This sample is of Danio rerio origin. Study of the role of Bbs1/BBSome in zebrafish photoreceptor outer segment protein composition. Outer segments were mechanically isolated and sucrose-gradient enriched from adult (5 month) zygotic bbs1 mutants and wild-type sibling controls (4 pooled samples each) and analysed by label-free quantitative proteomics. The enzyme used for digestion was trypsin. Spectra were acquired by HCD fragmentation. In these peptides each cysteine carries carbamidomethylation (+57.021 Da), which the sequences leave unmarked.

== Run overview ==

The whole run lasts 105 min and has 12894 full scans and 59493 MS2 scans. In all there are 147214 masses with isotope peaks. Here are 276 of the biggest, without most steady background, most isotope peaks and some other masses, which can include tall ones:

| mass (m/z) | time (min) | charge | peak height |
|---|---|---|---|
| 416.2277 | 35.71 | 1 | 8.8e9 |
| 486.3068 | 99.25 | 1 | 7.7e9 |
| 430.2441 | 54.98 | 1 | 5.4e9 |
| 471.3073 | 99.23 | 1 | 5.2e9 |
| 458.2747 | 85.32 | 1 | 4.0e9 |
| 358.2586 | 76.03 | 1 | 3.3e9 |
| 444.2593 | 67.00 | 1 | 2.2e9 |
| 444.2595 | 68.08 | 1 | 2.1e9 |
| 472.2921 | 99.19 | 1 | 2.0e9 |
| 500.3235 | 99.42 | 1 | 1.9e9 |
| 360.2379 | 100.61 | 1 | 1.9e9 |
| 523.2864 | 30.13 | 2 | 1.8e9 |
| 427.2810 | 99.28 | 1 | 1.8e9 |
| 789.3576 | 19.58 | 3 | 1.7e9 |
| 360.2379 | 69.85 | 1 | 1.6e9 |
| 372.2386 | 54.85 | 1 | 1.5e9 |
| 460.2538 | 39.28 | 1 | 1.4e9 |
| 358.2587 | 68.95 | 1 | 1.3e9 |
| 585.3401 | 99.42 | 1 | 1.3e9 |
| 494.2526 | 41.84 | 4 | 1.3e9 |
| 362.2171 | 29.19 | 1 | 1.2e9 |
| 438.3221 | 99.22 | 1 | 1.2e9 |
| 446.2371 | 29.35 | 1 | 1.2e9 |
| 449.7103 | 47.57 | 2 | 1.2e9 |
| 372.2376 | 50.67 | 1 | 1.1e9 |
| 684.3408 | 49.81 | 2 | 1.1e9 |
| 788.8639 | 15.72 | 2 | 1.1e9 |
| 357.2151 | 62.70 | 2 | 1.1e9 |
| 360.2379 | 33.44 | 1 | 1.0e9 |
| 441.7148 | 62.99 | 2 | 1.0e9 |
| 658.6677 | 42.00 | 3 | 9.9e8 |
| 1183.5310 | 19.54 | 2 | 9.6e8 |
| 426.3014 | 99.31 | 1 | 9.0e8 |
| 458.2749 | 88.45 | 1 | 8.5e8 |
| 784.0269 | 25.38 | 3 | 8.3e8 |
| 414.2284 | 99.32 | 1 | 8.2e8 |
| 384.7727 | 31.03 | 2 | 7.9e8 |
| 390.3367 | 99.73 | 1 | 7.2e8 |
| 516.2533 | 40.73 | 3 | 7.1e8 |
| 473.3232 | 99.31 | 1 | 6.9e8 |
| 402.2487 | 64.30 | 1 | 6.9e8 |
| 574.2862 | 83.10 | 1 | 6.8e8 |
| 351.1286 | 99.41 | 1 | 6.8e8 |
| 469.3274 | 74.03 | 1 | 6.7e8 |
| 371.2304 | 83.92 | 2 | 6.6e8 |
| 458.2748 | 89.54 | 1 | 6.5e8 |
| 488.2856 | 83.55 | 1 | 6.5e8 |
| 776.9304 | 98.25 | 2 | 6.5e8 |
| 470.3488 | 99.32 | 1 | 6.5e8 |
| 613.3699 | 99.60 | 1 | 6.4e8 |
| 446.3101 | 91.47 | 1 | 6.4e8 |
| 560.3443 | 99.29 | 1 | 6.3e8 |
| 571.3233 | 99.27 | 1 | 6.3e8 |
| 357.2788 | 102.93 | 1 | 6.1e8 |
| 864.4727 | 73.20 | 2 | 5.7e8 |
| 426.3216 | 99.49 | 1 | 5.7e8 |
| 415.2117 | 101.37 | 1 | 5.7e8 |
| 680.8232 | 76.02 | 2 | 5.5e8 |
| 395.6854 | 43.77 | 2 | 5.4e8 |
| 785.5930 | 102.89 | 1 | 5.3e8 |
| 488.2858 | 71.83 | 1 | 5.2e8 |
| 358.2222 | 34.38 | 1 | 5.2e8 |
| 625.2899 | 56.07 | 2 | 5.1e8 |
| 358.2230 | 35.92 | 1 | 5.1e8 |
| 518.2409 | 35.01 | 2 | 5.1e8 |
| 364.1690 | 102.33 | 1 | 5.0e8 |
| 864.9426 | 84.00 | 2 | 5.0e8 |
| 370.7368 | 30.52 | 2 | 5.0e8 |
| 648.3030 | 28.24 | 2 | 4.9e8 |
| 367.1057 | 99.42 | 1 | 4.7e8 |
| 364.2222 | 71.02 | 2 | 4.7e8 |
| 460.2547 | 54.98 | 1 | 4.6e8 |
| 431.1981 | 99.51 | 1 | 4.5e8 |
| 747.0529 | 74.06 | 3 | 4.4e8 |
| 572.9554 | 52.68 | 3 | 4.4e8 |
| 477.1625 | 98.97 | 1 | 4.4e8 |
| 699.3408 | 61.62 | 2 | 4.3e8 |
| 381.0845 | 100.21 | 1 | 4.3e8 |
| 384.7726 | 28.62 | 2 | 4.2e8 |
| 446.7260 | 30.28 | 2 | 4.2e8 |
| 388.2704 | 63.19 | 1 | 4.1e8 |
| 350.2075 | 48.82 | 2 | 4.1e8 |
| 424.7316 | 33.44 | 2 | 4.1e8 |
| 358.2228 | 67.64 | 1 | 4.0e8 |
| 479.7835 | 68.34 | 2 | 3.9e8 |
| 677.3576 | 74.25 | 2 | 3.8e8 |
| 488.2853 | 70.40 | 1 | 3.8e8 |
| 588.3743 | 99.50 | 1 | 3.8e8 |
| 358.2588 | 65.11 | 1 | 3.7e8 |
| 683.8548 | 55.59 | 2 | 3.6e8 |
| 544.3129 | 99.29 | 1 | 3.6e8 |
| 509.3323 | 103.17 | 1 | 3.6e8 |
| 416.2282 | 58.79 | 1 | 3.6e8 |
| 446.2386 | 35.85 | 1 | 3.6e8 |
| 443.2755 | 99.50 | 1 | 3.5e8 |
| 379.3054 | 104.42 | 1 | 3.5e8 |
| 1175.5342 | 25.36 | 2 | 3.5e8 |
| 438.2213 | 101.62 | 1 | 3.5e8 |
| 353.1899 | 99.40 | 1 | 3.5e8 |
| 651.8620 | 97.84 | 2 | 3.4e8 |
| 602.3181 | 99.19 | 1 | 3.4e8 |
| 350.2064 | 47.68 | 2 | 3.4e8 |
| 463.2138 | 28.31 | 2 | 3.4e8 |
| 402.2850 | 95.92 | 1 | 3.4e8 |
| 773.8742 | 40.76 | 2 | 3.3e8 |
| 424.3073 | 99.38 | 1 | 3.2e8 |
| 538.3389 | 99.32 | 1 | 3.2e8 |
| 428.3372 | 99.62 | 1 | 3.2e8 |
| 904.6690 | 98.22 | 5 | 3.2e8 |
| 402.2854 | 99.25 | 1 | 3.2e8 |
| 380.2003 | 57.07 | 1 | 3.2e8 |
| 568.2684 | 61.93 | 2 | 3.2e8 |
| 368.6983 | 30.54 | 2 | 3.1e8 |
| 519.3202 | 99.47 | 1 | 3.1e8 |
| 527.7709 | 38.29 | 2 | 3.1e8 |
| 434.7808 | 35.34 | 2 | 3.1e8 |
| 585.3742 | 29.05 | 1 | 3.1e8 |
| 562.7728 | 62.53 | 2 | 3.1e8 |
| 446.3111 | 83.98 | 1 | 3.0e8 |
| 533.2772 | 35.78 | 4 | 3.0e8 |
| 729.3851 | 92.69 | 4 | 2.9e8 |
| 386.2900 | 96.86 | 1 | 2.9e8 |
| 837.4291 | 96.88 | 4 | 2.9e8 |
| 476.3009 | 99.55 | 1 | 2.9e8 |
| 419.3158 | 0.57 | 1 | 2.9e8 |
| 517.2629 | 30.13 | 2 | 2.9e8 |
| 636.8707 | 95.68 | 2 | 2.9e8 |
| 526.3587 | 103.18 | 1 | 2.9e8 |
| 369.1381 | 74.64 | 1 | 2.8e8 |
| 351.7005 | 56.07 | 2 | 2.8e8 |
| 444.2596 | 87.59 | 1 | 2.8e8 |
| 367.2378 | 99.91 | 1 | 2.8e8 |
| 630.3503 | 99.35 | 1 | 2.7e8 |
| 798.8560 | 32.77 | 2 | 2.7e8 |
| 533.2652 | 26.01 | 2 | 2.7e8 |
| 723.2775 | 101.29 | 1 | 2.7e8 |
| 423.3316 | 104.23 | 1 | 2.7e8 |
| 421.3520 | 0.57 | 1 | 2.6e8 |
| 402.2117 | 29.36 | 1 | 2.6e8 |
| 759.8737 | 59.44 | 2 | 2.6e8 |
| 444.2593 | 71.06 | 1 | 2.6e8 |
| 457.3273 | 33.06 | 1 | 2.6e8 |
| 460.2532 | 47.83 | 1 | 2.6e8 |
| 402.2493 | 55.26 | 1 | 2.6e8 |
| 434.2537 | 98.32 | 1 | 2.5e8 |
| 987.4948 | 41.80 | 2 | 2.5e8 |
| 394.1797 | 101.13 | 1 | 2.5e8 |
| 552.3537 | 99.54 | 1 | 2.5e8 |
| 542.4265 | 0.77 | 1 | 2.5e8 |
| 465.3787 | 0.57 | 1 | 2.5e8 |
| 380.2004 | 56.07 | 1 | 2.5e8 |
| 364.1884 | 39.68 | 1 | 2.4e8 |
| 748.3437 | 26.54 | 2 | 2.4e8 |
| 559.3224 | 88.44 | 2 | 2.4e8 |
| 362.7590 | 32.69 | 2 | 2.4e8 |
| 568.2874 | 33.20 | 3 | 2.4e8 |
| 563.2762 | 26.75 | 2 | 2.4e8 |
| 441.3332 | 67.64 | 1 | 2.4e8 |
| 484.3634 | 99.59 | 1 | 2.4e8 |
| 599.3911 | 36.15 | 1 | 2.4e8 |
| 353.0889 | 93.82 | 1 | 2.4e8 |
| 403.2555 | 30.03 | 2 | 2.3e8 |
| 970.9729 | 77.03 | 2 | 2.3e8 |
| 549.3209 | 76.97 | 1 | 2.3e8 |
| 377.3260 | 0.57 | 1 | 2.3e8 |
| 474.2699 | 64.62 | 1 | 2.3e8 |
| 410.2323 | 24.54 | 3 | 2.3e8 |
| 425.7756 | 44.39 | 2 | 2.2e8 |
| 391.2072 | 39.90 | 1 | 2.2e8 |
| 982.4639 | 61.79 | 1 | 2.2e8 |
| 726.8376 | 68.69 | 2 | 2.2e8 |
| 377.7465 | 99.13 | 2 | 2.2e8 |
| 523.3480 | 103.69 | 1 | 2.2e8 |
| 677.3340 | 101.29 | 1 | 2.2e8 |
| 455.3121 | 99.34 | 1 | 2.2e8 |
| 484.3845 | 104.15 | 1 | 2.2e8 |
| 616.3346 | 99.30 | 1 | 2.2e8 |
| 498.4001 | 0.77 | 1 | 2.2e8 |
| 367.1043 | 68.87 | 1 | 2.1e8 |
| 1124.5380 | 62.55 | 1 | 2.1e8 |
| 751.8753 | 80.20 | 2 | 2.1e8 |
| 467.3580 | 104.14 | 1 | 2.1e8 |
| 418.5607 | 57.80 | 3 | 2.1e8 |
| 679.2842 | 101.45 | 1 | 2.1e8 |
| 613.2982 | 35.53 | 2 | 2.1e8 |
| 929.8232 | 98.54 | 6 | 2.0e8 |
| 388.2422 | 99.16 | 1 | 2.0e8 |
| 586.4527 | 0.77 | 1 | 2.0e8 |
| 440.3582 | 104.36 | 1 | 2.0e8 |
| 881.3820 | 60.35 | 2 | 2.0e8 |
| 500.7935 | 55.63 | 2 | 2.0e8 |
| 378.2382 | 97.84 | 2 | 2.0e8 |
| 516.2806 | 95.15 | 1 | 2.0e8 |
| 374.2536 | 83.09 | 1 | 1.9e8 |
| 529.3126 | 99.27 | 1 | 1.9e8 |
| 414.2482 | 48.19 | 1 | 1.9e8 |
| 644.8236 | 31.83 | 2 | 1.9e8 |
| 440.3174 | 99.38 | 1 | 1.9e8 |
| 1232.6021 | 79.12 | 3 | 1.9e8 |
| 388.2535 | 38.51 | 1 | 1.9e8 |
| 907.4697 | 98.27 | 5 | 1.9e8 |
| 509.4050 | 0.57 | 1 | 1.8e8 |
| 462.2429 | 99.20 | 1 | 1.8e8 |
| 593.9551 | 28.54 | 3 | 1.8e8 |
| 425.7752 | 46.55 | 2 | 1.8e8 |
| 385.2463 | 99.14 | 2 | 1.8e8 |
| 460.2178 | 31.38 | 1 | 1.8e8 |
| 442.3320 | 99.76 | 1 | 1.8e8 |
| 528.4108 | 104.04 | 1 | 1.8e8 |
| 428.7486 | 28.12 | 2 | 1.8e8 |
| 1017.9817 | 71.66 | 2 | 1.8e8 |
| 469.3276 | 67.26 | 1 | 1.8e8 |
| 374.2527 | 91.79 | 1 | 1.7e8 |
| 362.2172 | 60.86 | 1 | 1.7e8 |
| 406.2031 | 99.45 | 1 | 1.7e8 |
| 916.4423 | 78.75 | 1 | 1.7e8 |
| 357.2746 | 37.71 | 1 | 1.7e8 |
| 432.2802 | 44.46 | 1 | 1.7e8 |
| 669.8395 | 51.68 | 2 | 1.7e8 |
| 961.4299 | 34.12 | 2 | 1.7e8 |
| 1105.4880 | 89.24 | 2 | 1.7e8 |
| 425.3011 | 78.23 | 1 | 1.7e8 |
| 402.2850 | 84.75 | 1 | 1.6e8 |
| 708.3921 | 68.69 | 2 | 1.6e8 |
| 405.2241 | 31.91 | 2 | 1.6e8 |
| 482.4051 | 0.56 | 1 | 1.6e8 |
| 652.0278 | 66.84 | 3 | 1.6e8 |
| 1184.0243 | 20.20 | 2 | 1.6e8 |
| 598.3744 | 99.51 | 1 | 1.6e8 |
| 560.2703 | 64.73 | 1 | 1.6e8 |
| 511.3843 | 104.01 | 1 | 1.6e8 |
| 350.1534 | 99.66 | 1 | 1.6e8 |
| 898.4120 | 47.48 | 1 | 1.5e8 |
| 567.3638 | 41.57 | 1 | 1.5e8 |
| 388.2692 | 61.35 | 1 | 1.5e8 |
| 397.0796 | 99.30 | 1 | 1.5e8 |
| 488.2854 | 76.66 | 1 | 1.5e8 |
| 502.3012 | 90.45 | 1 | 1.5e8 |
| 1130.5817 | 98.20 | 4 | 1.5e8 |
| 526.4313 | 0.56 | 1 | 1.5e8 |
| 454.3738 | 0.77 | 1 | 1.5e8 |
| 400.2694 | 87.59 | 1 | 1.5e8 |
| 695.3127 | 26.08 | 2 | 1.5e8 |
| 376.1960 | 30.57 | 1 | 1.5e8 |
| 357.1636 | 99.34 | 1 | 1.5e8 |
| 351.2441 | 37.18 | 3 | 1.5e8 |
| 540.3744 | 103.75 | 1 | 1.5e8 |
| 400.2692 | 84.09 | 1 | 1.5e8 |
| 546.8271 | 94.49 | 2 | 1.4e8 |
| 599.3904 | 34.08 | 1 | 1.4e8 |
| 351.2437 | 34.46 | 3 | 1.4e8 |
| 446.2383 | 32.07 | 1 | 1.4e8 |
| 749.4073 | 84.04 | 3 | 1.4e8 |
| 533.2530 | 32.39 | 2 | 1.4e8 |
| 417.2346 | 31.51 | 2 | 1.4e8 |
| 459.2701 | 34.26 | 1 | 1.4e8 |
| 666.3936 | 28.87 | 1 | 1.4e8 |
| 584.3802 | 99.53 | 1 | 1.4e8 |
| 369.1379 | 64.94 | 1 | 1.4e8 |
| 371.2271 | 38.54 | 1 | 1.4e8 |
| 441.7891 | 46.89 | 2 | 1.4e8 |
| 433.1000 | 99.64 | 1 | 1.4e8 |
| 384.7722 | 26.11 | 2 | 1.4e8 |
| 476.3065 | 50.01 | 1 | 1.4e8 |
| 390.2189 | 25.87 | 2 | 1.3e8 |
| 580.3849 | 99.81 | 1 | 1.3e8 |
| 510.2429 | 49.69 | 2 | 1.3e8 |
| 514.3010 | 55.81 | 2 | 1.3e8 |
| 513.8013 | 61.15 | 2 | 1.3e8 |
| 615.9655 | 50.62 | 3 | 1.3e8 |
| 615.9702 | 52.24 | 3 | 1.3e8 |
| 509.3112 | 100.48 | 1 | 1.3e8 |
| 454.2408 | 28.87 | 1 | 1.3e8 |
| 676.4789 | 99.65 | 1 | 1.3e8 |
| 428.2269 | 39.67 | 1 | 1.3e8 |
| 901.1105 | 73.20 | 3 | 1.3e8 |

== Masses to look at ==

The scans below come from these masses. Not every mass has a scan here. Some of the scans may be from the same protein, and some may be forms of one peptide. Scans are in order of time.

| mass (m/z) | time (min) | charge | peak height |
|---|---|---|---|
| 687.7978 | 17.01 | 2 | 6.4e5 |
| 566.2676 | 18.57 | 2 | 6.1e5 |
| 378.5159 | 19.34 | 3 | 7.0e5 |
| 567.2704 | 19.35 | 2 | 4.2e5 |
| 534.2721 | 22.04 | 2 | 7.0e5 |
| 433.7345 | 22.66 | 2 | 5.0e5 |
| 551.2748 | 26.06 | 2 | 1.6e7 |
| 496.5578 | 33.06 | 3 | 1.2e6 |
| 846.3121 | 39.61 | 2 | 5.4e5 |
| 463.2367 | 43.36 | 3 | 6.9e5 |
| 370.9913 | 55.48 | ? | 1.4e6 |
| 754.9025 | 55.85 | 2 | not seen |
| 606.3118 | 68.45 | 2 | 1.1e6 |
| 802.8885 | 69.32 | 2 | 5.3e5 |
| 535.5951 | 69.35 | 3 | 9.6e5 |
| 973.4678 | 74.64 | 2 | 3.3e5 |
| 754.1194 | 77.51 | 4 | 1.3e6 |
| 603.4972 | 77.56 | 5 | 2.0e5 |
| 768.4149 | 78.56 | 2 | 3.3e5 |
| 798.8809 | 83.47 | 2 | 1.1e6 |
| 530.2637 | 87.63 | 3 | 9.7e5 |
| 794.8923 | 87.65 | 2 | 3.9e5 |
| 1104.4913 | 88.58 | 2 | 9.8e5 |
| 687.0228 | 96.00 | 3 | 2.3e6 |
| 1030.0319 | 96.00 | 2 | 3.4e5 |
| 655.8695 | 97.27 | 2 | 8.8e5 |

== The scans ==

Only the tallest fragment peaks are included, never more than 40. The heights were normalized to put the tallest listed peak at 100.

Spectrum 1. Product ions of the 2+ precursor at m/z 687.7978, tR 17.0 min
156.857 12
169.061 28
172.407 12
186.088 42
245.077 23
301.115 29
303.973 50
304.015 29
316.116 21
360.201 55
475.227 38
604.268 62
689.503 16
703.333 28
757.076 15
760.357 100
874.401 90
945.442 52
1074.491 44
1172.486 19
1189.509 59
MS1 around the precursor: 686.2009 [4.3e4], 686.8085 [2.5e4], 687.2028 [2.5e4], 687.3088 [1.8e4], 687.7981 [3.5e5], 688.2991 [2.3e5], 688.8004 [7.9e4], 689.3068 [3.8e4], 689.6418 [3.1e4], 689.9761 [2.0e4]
Proposed peptide: GQDEANGVEDGQR (0.99)
Protein: Sodium/potassium/calcium exchanger 2-like isoform X1 (slc24a2, A0AC58JFG3)
Peak identities:
- y7, 760.36
- y8, 874.40
- y5, 604.27
- y11, 1189.51
- y3, 360.20
- y9, 945.44
- y10, 1074.49
- b2, 186.09
- y4, 475.23
- b3, 301.12
- b2-NH3, 169.06
- y6, 703.33
- int DE, 245.08
- int DEA, 316.12
- y11-NH3, 1172.49

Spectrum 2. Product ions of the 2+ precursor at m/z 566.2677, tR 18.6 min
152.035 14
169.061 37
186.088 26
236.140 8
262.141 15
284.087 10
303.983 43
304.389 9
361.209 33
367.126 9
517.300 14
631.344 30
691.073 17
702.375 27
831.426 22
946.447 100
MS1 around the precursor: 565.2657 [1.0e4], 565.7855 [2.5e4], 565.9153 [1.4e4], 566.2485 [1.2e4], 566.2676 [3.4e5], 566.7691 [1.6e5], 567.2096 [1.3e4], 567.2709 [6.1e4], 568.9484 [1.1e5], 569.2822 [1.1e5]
Proposed peptide: GQDEANGVVDK (0.99)
Protein: a variant or close relative of Sodium/potassium/calcium exchanger 2-like isoform X1 (slc24a2, A0AC58JFG3)
Peak identities:
- y9, 946.45
- b2-NH3, 169.06
- y3, 361.21
- y6, 631.34
- y7, 702.38
- b2, 186.09
- y8, 831.43
- y2, 262.14
- y5, 517.30
- b3-NH3, 284.09

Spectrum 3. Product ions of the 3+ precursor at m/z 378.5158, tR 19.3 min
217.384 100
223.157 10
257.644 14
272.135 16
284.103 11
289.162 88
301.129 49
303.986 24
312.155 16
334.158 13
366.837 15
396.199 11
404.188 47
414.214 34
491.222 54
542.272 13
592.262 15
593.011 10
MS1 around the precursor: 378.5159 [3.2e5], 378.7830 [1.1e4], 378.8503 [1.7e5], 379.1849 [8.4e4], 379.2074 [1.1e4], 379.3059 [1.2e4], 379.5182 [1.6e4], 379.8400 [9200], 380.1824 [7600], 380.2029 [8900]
Proposed peptide: YHLQTSDNR (0.99)
Protein: Fascin (fscn1a, Q08C47)
Peak identities:
- y2, 289.16
- y4, 491.22
- b2, 301.13
- y3, 404.19
- b3, 414.21
- y2-NH3, 272.14
- y5, 592.26
- b4, 542.27
- b3-H2O, 396.20

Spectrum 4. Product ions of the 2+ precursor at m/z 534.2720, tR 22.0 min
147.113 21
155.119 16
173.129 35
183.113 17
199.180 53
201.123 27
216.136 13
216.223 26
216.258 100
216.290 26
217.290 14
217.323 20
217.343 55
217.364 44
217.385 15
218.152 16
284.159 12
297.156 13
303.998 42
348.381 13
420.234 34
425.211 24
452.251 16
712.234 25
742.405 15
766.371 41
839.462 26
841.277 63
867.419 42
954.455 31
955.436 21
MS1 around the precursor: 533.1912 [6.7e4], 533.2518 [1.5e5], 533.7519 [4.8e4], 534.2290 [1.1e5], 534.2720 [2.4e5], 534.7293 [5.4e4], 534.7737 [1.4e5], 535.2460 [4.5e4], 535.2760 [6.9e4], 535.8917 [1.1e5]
Proposed peptide: LSTGQEYAAK (0.65) / ISTGQEYAAK (0.35)
The sequence fits with Ile and with Leu.
Protein: Calcium/calmodulin-dependent protein kinase type II delta 1 chain (camk2d1, Q6DEH3)
Peak identities under the best match:
- y8, 867.42
- y7, 766.37
- a2, 173.13
- y9, 954.46
- b2, 201.12
- y8-H2O(2+), 425.21
- y1, 147.11
- b2-H2O, 183.11
- y2, 218.15
- y4, 452.25
- b3-H2O, 284.16

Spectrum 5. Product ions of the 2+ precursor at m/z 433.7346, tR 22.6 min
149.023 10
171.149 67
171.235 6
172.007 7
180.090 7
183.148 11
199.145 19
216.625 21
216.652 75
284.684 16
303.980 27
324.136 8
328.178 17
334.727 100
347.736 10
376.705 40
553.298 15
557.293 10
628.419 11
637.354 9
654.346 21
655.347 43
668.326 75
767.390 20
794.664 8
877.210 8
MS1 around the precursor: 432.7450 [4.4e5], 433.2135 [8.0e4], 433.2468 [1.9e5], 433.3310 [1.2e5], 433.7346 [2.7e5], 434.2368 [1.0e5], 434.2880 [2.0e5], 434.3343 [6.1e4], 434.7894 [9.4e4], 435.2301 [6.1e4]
Proposed peptide: VVDYTAAK (0.90)
Protein: RAB1A, member RAS oncogene family a (rab1aa, B8JLC8)
Peak identities:
- y6, 668.33
- a2, 171.15
- y7, 767.39
- b2, 199.15
- y5, 553.30

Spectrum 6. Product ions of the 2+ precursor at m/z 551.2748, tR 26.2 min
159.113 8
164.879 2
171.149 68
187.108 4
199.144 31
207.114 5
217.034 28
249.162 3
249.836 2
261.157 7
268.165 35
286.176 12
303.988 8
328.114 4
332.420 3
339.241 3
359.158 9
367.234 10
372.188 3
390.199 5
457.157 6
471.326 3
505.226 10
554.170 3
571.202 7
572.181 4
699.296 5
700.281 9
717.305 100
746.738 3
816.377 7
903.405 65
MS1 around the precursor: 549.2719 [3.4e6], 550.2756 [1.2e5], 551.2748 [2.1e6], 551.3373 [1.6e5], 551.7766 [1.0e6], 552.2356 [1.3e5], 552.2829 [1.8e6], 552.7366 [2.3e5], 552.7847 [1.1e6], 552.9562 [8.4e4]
Proposed peptide: VVSVPDDENK (0.99)
Protein: Sodium/potassium/calcium exchanger 2-like isoform X1 (slc24a2, A0AC58JFG3)
Peak identities:
- y6, 717.31
- a2, 171.15
- y8, 903.41
- b3-H2O, 268.17
- b2, 199.14
- b3, 286.18
- b4-H2O, 367.23
- y4, 505.23
- y6-NH3, 700.28
- y6(2+), 359.16
- int VS-CO, 159.11
- int PDDEN, 571.20
- y2, 261.16
- y7, 816.38
- int PDDE, 457.16
- y6-H2O, 699.30
- y3, 390.20
- int PDD, 328.11
- int VS, 187.11
- y3-H2O, 372.19

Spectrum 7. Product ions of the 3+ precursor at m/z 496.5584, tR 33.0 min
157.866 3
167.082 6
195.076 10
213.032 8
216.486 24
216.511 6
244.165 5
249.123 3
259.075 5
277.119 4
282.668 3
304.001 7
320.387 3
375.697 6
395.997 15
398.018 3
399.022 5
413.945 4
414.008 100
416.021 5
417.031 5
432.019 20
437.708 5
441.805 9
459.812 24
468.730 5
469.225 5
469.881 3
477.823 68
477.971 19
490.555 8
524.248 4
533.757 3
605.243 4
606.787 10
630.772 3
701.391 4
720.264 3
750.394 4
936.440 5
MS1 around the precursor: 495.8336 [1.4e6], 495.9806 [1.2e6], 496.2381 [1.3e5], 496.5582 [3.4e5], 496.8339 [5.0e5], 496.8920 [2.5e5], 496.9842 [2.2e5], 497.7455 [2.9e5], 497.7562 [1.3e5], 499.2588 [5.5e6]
Proposed peptide: QM[Oxidation]FEADADRFNK (0.90)
Protein: Glucose-6-phosphate isomerase (gpia, A0A8M1PDD1)
Peak identities:
- y10(2+), 606.79
- p-H2O(3+), 490.56
- y6(2+), 375.70
- y8(2+), 468.73
- b2-NH3, 259.08
- y8, 936.44
- y6, 750.39
- b5-H2O, 605.24
- y9-H2O(2+), 524.25
- b6-H2O, 720.26
- y4(2+), 282.67

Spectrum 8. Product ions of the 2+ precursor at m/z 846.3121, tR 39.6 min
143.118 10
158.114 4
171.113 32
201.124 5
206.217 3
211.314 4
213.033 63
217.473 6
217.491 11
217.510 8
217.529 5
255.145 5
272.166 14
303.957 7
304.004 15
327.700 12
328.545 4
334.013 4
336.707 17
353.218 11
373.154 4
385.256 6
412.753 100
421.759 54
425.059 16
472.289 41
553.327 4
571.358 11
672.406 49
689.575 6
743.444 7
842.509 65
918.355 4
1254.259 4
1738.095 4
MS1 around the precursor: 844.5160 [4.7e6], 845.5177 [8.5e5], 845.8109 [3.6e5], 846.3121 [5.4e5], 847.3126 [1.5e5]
Proposed peptide: no reliable match

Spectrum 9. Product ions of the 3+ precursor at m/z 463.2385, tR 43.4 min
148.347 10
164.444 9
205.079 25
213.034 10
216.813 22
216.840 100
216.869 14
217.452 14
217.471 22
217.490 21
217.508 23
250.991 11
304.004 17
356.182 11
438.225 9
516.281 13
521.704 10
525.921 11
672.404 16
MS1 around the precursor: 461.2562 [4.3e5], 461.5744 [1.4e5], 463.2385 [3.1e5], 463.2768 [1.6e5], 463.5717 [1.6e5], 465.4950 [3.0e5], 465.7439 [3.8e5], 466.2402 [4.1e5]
Proposed peptide: no peptide assigned

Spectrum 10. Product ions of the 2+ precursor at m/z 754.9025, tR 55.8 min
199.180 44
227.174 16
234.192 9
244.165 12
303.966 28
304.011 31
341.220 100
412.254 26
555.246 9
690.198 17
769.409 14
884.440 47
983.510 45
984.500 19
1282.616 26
Proposed peptide: LLGNQVDDIEAPPK (0.99)
Protein: Sodium/potassium/calcium exchanger 2-like isoform X1 (slc24a2, A0AC58JFG3)
Peak identities:
- y3, 341.22
- y8, 884.44
- y9, 983.51
- a2, 199.18
- y12, 1282.62
- y4, 412.25
- b2, 227.17
- y7, 769.41
- y2, 244.17

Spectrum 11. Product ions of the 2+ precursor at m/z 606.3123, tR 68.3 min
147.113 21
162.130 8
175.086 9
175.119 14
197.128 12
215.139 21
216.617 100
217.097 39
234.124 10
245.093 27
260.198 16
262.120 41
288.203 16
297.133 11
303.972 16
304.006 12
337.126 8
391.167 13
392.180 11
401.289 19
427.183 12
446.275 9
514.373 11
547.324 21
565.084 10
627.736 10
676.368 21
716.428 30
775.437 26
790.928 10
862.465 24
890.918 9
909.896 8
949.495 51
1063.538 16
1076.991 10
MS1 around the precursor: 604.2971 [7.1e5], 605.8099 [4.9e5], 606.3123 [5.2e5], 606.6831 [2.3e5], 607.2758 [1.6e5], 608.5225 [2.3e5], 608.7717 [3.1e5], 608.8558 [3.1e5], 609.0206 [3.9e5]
Proposed peptide: FNSSVETWIK selected as M+1 (0.99)
Protein: Sodium/potassium/calcium exchanger 2-like isoform X1 (slc24a2, A0AC58JFG3)
Peak identities:
- y8, 949.50
- b2, 262.12
- b2-NH3, 245.09
- y6, 775.44
- y7, 862.47
- y1, 147.11
- y5, 676.37
- y4, 547.32
- y9, 1063.54
- y2, 260.20
- a2, 234.12
- y3, 446.28

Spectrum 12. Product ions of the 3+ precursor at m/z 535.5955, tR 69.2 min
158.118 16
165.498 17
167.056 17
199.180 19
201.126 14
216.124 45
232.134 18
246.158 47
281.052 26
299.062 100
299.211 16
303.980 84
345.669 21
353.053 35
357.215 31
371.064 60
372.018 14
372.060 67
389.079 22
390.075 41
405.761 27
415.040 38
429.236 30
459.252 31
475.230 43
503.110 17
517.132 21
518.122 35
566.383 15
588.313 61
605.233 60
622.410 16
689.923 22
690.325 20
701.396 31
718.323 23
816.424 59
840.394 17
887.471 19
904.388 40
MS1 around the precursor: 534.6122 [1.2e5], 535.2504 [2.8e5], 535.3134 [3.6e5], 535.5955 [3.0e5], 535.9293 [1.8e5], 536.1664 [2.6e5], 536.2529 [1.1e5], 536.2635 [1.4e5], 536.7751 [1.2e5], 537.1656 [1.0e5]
Proposed peptide: ARDDM[Oxidation]IADLLNDAR (0.99)
Protein: V-type proton ATPase subunit E 1 (atp6v1e1b, Q8JHH4)
Peak identities:
- y5, 588.31
- b5, 605.23
- y7, 816.42
- y2, 246.16
- y4, 475.23
- b8, 904.39
- y6, 701.40
- b6, 718.32
- a6, 690.33
- y8, 887.47
- b8-CH4SO, 840.39

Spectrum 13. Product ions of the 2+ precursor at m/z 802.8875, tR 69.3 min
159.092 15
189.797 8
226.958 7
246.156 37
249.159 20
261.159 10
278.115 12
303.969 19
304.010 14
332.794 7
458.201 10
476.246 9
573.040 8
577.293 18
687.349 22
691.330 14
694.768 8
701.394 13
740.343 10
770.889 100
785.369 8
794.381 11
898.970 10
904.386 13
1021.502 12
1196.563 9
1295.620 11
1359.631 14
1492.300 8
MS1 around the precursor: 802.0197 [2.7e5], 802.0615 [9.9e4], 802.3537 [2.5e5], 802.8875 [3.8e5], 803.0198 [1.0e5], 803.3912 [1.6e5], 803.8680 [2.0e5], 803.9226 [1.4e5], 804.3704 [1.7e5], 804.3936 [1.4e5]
The same neutral mass as scan 12, in a different charge state and at about the same time. Shared peaks include scan 12's b8, y2 and y6.
Proposed peptide: ARDDM[Oxidation]IADLLNDAR (0.60)
Protein: V-type proton ATPase subunit E 1 (atp6v1e1b, Q8JHH4), if the peptide is right
Peak identities:
- p-CH4SO(2+), 770.89
- y2, 246.16
- b12, 1359.63
- b8, 904.39
- y6, 701.39
- p-NH3(2+), 794.38
- b12-CH4SO, 1295.62
- b4, 458.20

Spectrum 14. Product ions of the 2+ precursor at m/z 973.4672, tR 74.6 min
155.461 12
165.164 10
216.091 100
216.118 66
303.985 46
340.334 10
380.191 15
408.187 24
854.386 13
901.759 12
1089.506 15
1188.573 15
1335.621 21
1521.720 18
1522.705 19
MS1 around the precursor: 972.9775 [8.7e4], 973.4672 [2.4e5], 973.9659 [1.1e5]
Proposed peptide: GGPNVWFVSNIDGTHM[Oxidation]AK (0.60)
Protein: Glucose-6-phosphate isomerase (gpia, A0A8M1PDD1), if the peptide is right
Peak identities:
- b5-NH3, 408.19
- y12, 1335.62
- y13, 1521.72
- y11, 1188.57
- y10, 1089.51

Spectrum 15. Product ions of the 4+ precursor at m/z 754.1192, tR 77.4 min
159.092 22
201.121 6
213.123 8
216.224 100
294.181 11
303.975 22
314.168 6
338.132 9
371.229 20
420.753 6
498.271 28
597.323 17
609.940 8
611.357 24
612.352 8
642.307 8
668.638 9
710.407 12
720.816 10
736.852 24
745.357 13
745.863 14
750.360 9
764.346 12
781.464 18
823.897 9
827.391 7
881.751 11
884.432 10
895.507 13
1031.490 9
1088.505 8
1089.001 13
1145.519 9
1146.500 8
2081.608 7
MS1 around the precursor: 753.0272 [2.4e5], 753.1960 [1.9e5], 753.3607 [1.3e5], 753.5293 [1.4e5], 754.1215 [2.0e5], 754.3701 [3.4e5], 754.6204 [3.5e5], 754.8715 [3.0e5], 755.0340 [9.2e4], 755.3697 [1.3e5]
Proposed peptide: KIEPELQDDAEVHSHDSSTNGLIGFFK (0.90)
Protein: Glucose-6-phosphate isomerase (gpia, A0A8M1PDD1)
Peak identities:
- y4, 498.27
- y5, 611.36
- b3, 371.23
- y7, 781.46
- b5, 597.32
- y20(2+) iso1, 1089.00
- y8, 895.51
- b6, 710.41
- y24(3+), 881.75
- y2, 294.18
- b21(2+), 1145.52
- y15(2+), 823.90
- y20(2+), 1088.51

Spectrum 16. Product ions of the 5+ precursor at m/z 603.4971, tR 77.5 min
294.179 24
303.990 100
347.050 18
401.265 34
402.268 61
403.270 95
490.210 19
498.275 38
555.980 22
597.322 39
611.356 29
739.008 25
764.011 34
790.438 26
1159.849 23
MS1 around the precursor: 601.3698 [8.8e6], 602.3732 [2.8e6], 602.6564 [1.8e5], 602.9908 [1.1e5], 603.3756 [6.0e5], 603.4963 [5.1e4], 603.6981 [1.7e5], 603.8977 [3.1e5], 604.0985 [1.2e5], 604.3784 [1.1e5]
The same neutral mass as scan 15, at another charge and at about the same time. Recurring here: that scan's b5, y2, y4 and y5.
Proposed peptide: KIEPELQDDAEVHSHDSSTNGLIGFFK (0.60)
Protein: Glucose-6-phosphate isomerase (gpia, A0A8M1PDD1), if the peptide is right
Peak identities:
- b5, 597.32
- y4, 498.28
- b21(3+), 764.01
- y5, 611.36
- y2, 294.18

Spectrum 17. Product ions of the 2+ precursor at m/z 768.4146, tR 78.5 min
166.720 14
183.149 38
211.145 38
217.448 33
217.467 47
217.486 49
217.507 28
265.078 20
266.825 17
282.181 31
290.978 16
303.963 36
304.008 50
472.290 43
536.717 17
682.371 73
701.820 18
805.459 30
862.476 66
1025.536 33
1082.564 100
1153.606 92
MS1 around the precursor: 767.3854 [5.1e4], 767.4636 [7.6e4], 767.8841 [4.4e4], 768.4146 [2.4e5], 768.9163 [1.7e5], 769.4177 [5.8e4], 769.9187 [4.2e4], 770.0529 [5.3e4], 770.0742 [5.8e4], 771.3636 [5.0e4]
Proposed peptide: ATPLAGYGYGLPISR (0.99)
Protein: Protein-serine/threonine kinase (pdk1, E7F3U3)
Peak identities:
- y10, 1082.56
- y11, 1153.61
- y13(2+), 682.37
- y8, 862.48
- y4, 472.29
- int PL-CO, 183.15
- int PL, 211.15
- y9, 1025.54
- int PLA, 282.18
- y7, 805.46

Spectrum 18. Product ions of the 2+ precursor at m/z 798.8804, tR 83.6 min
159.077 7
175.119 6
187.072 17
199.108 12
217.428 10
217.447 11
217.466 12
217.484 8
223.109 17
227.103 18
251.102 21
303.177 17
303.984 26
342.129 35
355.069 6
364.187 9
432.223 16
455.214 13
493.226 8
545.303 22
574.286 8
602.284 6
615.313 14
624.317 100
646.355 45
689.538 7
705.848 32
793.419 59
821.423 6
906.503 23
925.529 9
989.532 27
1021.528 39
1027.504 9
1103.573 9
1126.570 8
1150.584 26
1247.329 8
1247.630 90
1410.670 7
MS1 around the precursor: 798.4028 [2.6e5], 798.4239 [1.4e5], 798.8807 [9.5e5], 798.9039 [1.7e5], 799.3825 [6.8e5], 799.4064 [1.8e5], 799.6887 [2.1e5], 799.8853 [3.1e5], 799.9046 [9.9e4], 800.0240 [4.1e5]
Proposed peptide: GEYPEDLFTLEQR (0.99)
Protein: Sodium/potassium/calcium exchanger 2-like isoform X1 (slc24a2, A0AC58JFG3)
Peak identities:
- y10(2+), 624.32
- y10, 1247.63
- y6, 793.42
- y5, 646.36
- y8, 1021.53
- int PED, 342.13
- y11(2+), 705.85
- y9, 1150.58
- y7, 906.50
- y4, 545.30
- int PE, 227.10
- y2, 303.18
- b2, 187.07
- y3, 432.22
- y10-H2O(2+), 615.31
- int PEDL, 455.21
- int PE-CO, 199.11
- a2, 159.08
- int PEDLF, 602.28
- y1, 175.12

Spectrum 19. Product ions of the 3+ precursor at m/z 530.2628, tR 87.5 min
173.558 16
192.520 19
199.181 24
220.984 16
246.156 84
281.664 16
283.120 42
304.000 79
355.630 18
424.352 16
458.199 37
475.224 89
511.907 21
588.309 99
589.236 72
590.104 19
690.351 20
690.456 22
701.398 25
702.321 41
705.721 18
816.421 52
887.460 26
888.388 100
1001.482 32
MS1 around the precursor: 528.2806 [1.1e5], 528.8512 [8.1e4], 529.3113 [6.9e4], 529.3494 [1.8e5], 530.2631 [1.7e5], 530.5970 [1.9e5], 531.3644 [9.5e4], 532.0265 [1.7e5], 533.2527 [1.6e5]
Against scan 12, the neutral mass is about 16.00 Da lighter. Recurring here: that scan's y2, y4, y5, y6, y7 and y8. Shifted by that mass: scan 12's b5 to 589.24, b6 to 702.32, b8 to 888.39.
Proposed peptide: ARDDMIADLLNDAR (0.99)
Protein: V-type proton ATPase subunit E 1 (atp6v1e1b, Q8JHH4)
Peak identities:
- b8, 888.39
- y5, 588.31
- y4, 475.22
- y2, 246.16
- b5, 589.24
- y7, 816.42
- b6, 702.32
- b4, 458.20
- b9, 1001.48
- y8, 887.46
- y6, 701.40

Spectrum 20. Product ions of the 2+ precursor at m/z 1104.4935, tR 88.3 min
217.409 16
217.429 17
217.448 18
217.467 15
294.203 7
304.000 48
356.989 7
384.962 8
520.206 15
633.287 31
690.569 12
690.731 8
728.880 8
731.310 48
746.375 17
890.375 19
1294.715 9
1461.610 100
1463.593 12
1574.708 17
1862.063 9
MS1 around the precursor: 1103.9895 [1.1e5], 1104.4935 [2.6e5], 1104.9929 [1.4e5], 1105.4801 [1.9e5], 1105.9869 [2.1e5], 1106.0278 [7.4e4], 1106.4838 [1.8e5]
Proposed peptide: unknown
Part of the spectrum fits: DFGAEILPPDFDGTGPACDGR [z=2] - b5 520.21, b6 633.29, b7 746.38, y9 890.38, y14 1461.61

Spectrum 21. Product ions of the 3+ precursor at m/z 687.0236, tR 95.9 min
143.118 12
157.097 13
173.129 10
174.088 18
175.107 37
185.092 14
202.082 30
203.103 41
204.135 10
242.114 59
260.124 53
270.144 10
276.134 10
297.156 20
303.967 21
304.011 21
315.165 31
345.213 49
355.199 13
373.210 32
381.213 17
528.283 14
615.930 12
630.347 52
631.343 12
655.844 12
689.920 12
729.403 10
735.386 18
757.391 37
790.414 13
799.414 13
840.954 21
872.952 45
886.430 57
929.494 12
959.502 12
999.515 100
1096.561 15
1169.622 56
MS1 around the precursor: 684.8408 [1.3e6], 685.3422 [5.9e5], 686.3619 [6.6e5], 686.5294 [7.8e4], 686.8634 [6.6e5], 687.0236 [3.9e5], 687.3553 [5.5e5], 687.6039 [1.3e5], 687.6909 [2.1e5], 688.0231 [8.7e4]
Proposed peptide: NSIFQLM[Oxidation]IHTLDPLSEGK (0.90)
Protein: Sodium/potassium/calcium exchanger 2-like isoform X1 (slc24a2, A0AC58JFG3)
Peak identities:
- y6, 630.35
- y15(2+), 872.95
- b3, 315.17
- b2, 202.08
- y15-CH4SO(2+), 840.95
- b3-H2O, 297.16
- a2, 174.09
- y13(2+), 735.39
- y10, 1096.56
- y14-H2O(2+), 790.41
- y14(2+), 799.41
- y16(2+), 929.49
- y9, 959.50
- y2, 204.14
Probable co-eluting peptide: TTGIIETQFSFK [z=2] - b2 203.10, b3 260.12, b4 373.21, y3 381.21, y4 528.28, y6 757.39, y7 886.43, y8 999.52, y10 1169.62

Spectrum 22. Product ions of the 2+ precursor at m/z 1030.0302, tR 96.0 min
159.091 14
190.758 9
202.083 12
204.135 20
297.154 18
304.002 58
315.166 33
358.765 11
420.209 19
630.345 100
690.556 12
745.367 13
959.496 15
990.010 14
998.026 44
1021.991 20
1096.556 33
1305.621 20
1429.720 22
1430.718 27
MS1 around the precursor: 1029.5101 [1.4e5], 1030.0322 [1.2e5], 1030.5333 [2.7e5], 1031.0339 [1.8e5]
Same neutral mass as scan 21, in a different charge state and at about the same time. Recurring here: that scan's b2, b3, y2, y6, y9 and y10.
Proposed peptide: NSIFQLM[Oxidation]IHTLDPLSEGK (0.90)
Protein: Sodium/potassium/calcium exchanger 2-like isoform X1 (slc24a2, A0AC58JFG3)
Peak identities:
- y6, 630.35
- p-CH4SO(2+), 998.03
- b3, 315.17
- y10, 1096.56
- b12 iso1, 1430.72
- b12, 1429.72
- y2, 204.14
- y4, 420.21
- b3-H2O, 297.15
- y9, 959.50
- y7, 745.37
- b2, 202.08

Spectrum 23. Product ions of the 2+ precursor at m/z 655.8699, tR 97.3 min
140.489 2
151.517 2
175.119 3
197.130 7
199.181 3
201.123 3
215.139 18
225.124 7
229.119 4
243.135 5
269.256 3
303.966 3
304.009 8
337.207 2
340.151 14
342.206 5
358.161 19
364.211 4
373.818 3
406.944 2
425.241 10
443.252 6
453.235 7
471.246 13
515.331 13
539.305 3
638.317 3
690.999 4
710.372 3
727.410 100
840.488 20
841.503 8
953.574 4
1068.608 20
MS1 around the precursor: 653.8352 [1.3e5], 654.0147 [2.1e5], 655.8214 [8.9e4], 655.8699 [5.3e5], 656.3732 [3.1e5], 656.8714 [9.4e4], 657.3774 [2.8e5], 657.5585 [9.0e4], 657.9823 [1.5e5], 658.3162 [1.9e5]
Proposed peptide: EIDLLPDNLLR (0.99)
Protein: Protein-serine/threonine kinase (pdk1, E7F3U3)
Peak identities:
- y6, 727.41
- y9, 1068.61
- y7, 840.49
- b3, 358.16
- a2, 215.14
- b3-H2O, 340.15
- y4, 515.33
- b4, 471.25
- b4-H2O, 453.24
- b2-H2O, 225.12
- a4, 443.25
- b2, 243.14
- int IDL, 342.21
- y8, 953.57
- y6(2+), 364.21
- int ID, 229.12
- y1, 175.12
- int ID-CO, 201.12

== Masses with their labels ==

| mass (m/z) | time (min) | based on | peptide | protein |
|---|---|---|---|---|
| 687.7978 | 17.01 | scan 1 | GQDEANGVEDGQR | slc24a2 |
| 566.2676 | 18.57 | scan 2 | GQDEANGVVDK | a variant or close relative of slc24a2 |
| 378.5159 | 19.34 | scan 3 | YHLQTSDNR | fscn1a |
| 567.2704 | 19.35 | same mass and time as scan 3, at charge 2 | YHLQTSDNR | fscn1a |
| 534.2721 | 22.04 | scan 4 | LSTGQEYAAK (I or L uncertain) | camk2d1 |
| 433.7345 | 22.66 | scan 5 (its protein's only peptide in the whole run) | VVDYTAAK | rab1aa (rests on one peptide) |
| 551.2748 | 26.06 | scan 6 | VVSVPDDENK | slc24a2 |
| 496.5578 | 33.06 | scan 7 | QM[Oxidation]FEADADRFNK | gpia |
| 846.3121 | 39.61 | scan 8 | unknown | - |
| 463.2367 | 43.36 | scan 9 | unknown | - |
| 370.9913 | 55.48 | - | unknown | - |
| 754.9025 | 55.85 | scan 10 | LLGNQVDDIEAPPK | slc24a2 |
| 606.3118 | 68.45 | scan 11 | FNSSVETWIK selected as M+1 | slc24a2 |
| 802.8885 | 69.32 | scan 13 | ARDDM[Oxidation]IADLLNDAR (uncertain) | atp6v1e1b, if the peptide is right |
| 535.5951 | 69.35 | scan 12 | ARDDM[Oxidation]IADLLNDAR | atp6v1e1b |
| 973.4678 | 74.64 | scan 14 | GGPNVWFVSNIDGTHM[Oxidation]AK (uncertain) | gpia, if the peptide is right |
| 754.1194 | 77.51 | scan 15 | KIEPELQDDAEVHSHDSSTNGLIGFFK | gpia |
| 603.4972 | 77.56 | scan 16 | KIEPELQDDAEVHSHDSSTNGLIGFFK (uncertain) | gpia, if the peptide is right |
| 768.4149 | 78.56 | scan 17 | ATPLAGYGYGLPISR | pdk1 |
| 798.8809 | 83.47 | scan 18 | GEYPEDLFTLEQR | slc24a2 |
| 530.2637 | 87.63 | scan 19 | ARDDMIADLLNDAR | atp6v1e1b |
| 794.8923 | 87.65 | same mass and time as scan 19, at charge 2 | ARDDMIADLLNDAR | atp6v1e1b |
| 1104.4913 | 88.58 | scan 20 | unknown | - |
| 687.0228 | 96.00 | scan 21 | NSIFQLM[Oxidation]IHTLDPLSEGK | slc24a2 |
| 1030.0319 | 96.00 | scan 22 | NSIFQLM[Oxidation]IHTLDPLSEGK | slc24a2 |
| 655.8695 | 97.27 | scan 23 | EIDLLPDNLLR | pdk1 |

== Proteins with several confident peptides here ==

- Scans 1, 2, 6, 10, 11, 18, 21 and 22: 7 peptides of Sodium/potassium/calcium exchanger 2-like isoform X1 (slc24a2, A0AC58JFG3) or of its close relatives.
- Scans 7 and 15: 2 peptides of Glucose-6-phosphate isomerase (gpia, A0A8M1PDD1). These scans cover residues 27-38 and 523-549 of its 553 residues. Scans 14 and 16 may belong here too.
- Scans 17 and 23: 2 peptides of Protein-serine/threonine kinase (pdk1, E7F3U3). These scans cover residues 62-72 and 318-332 of its 405 residues.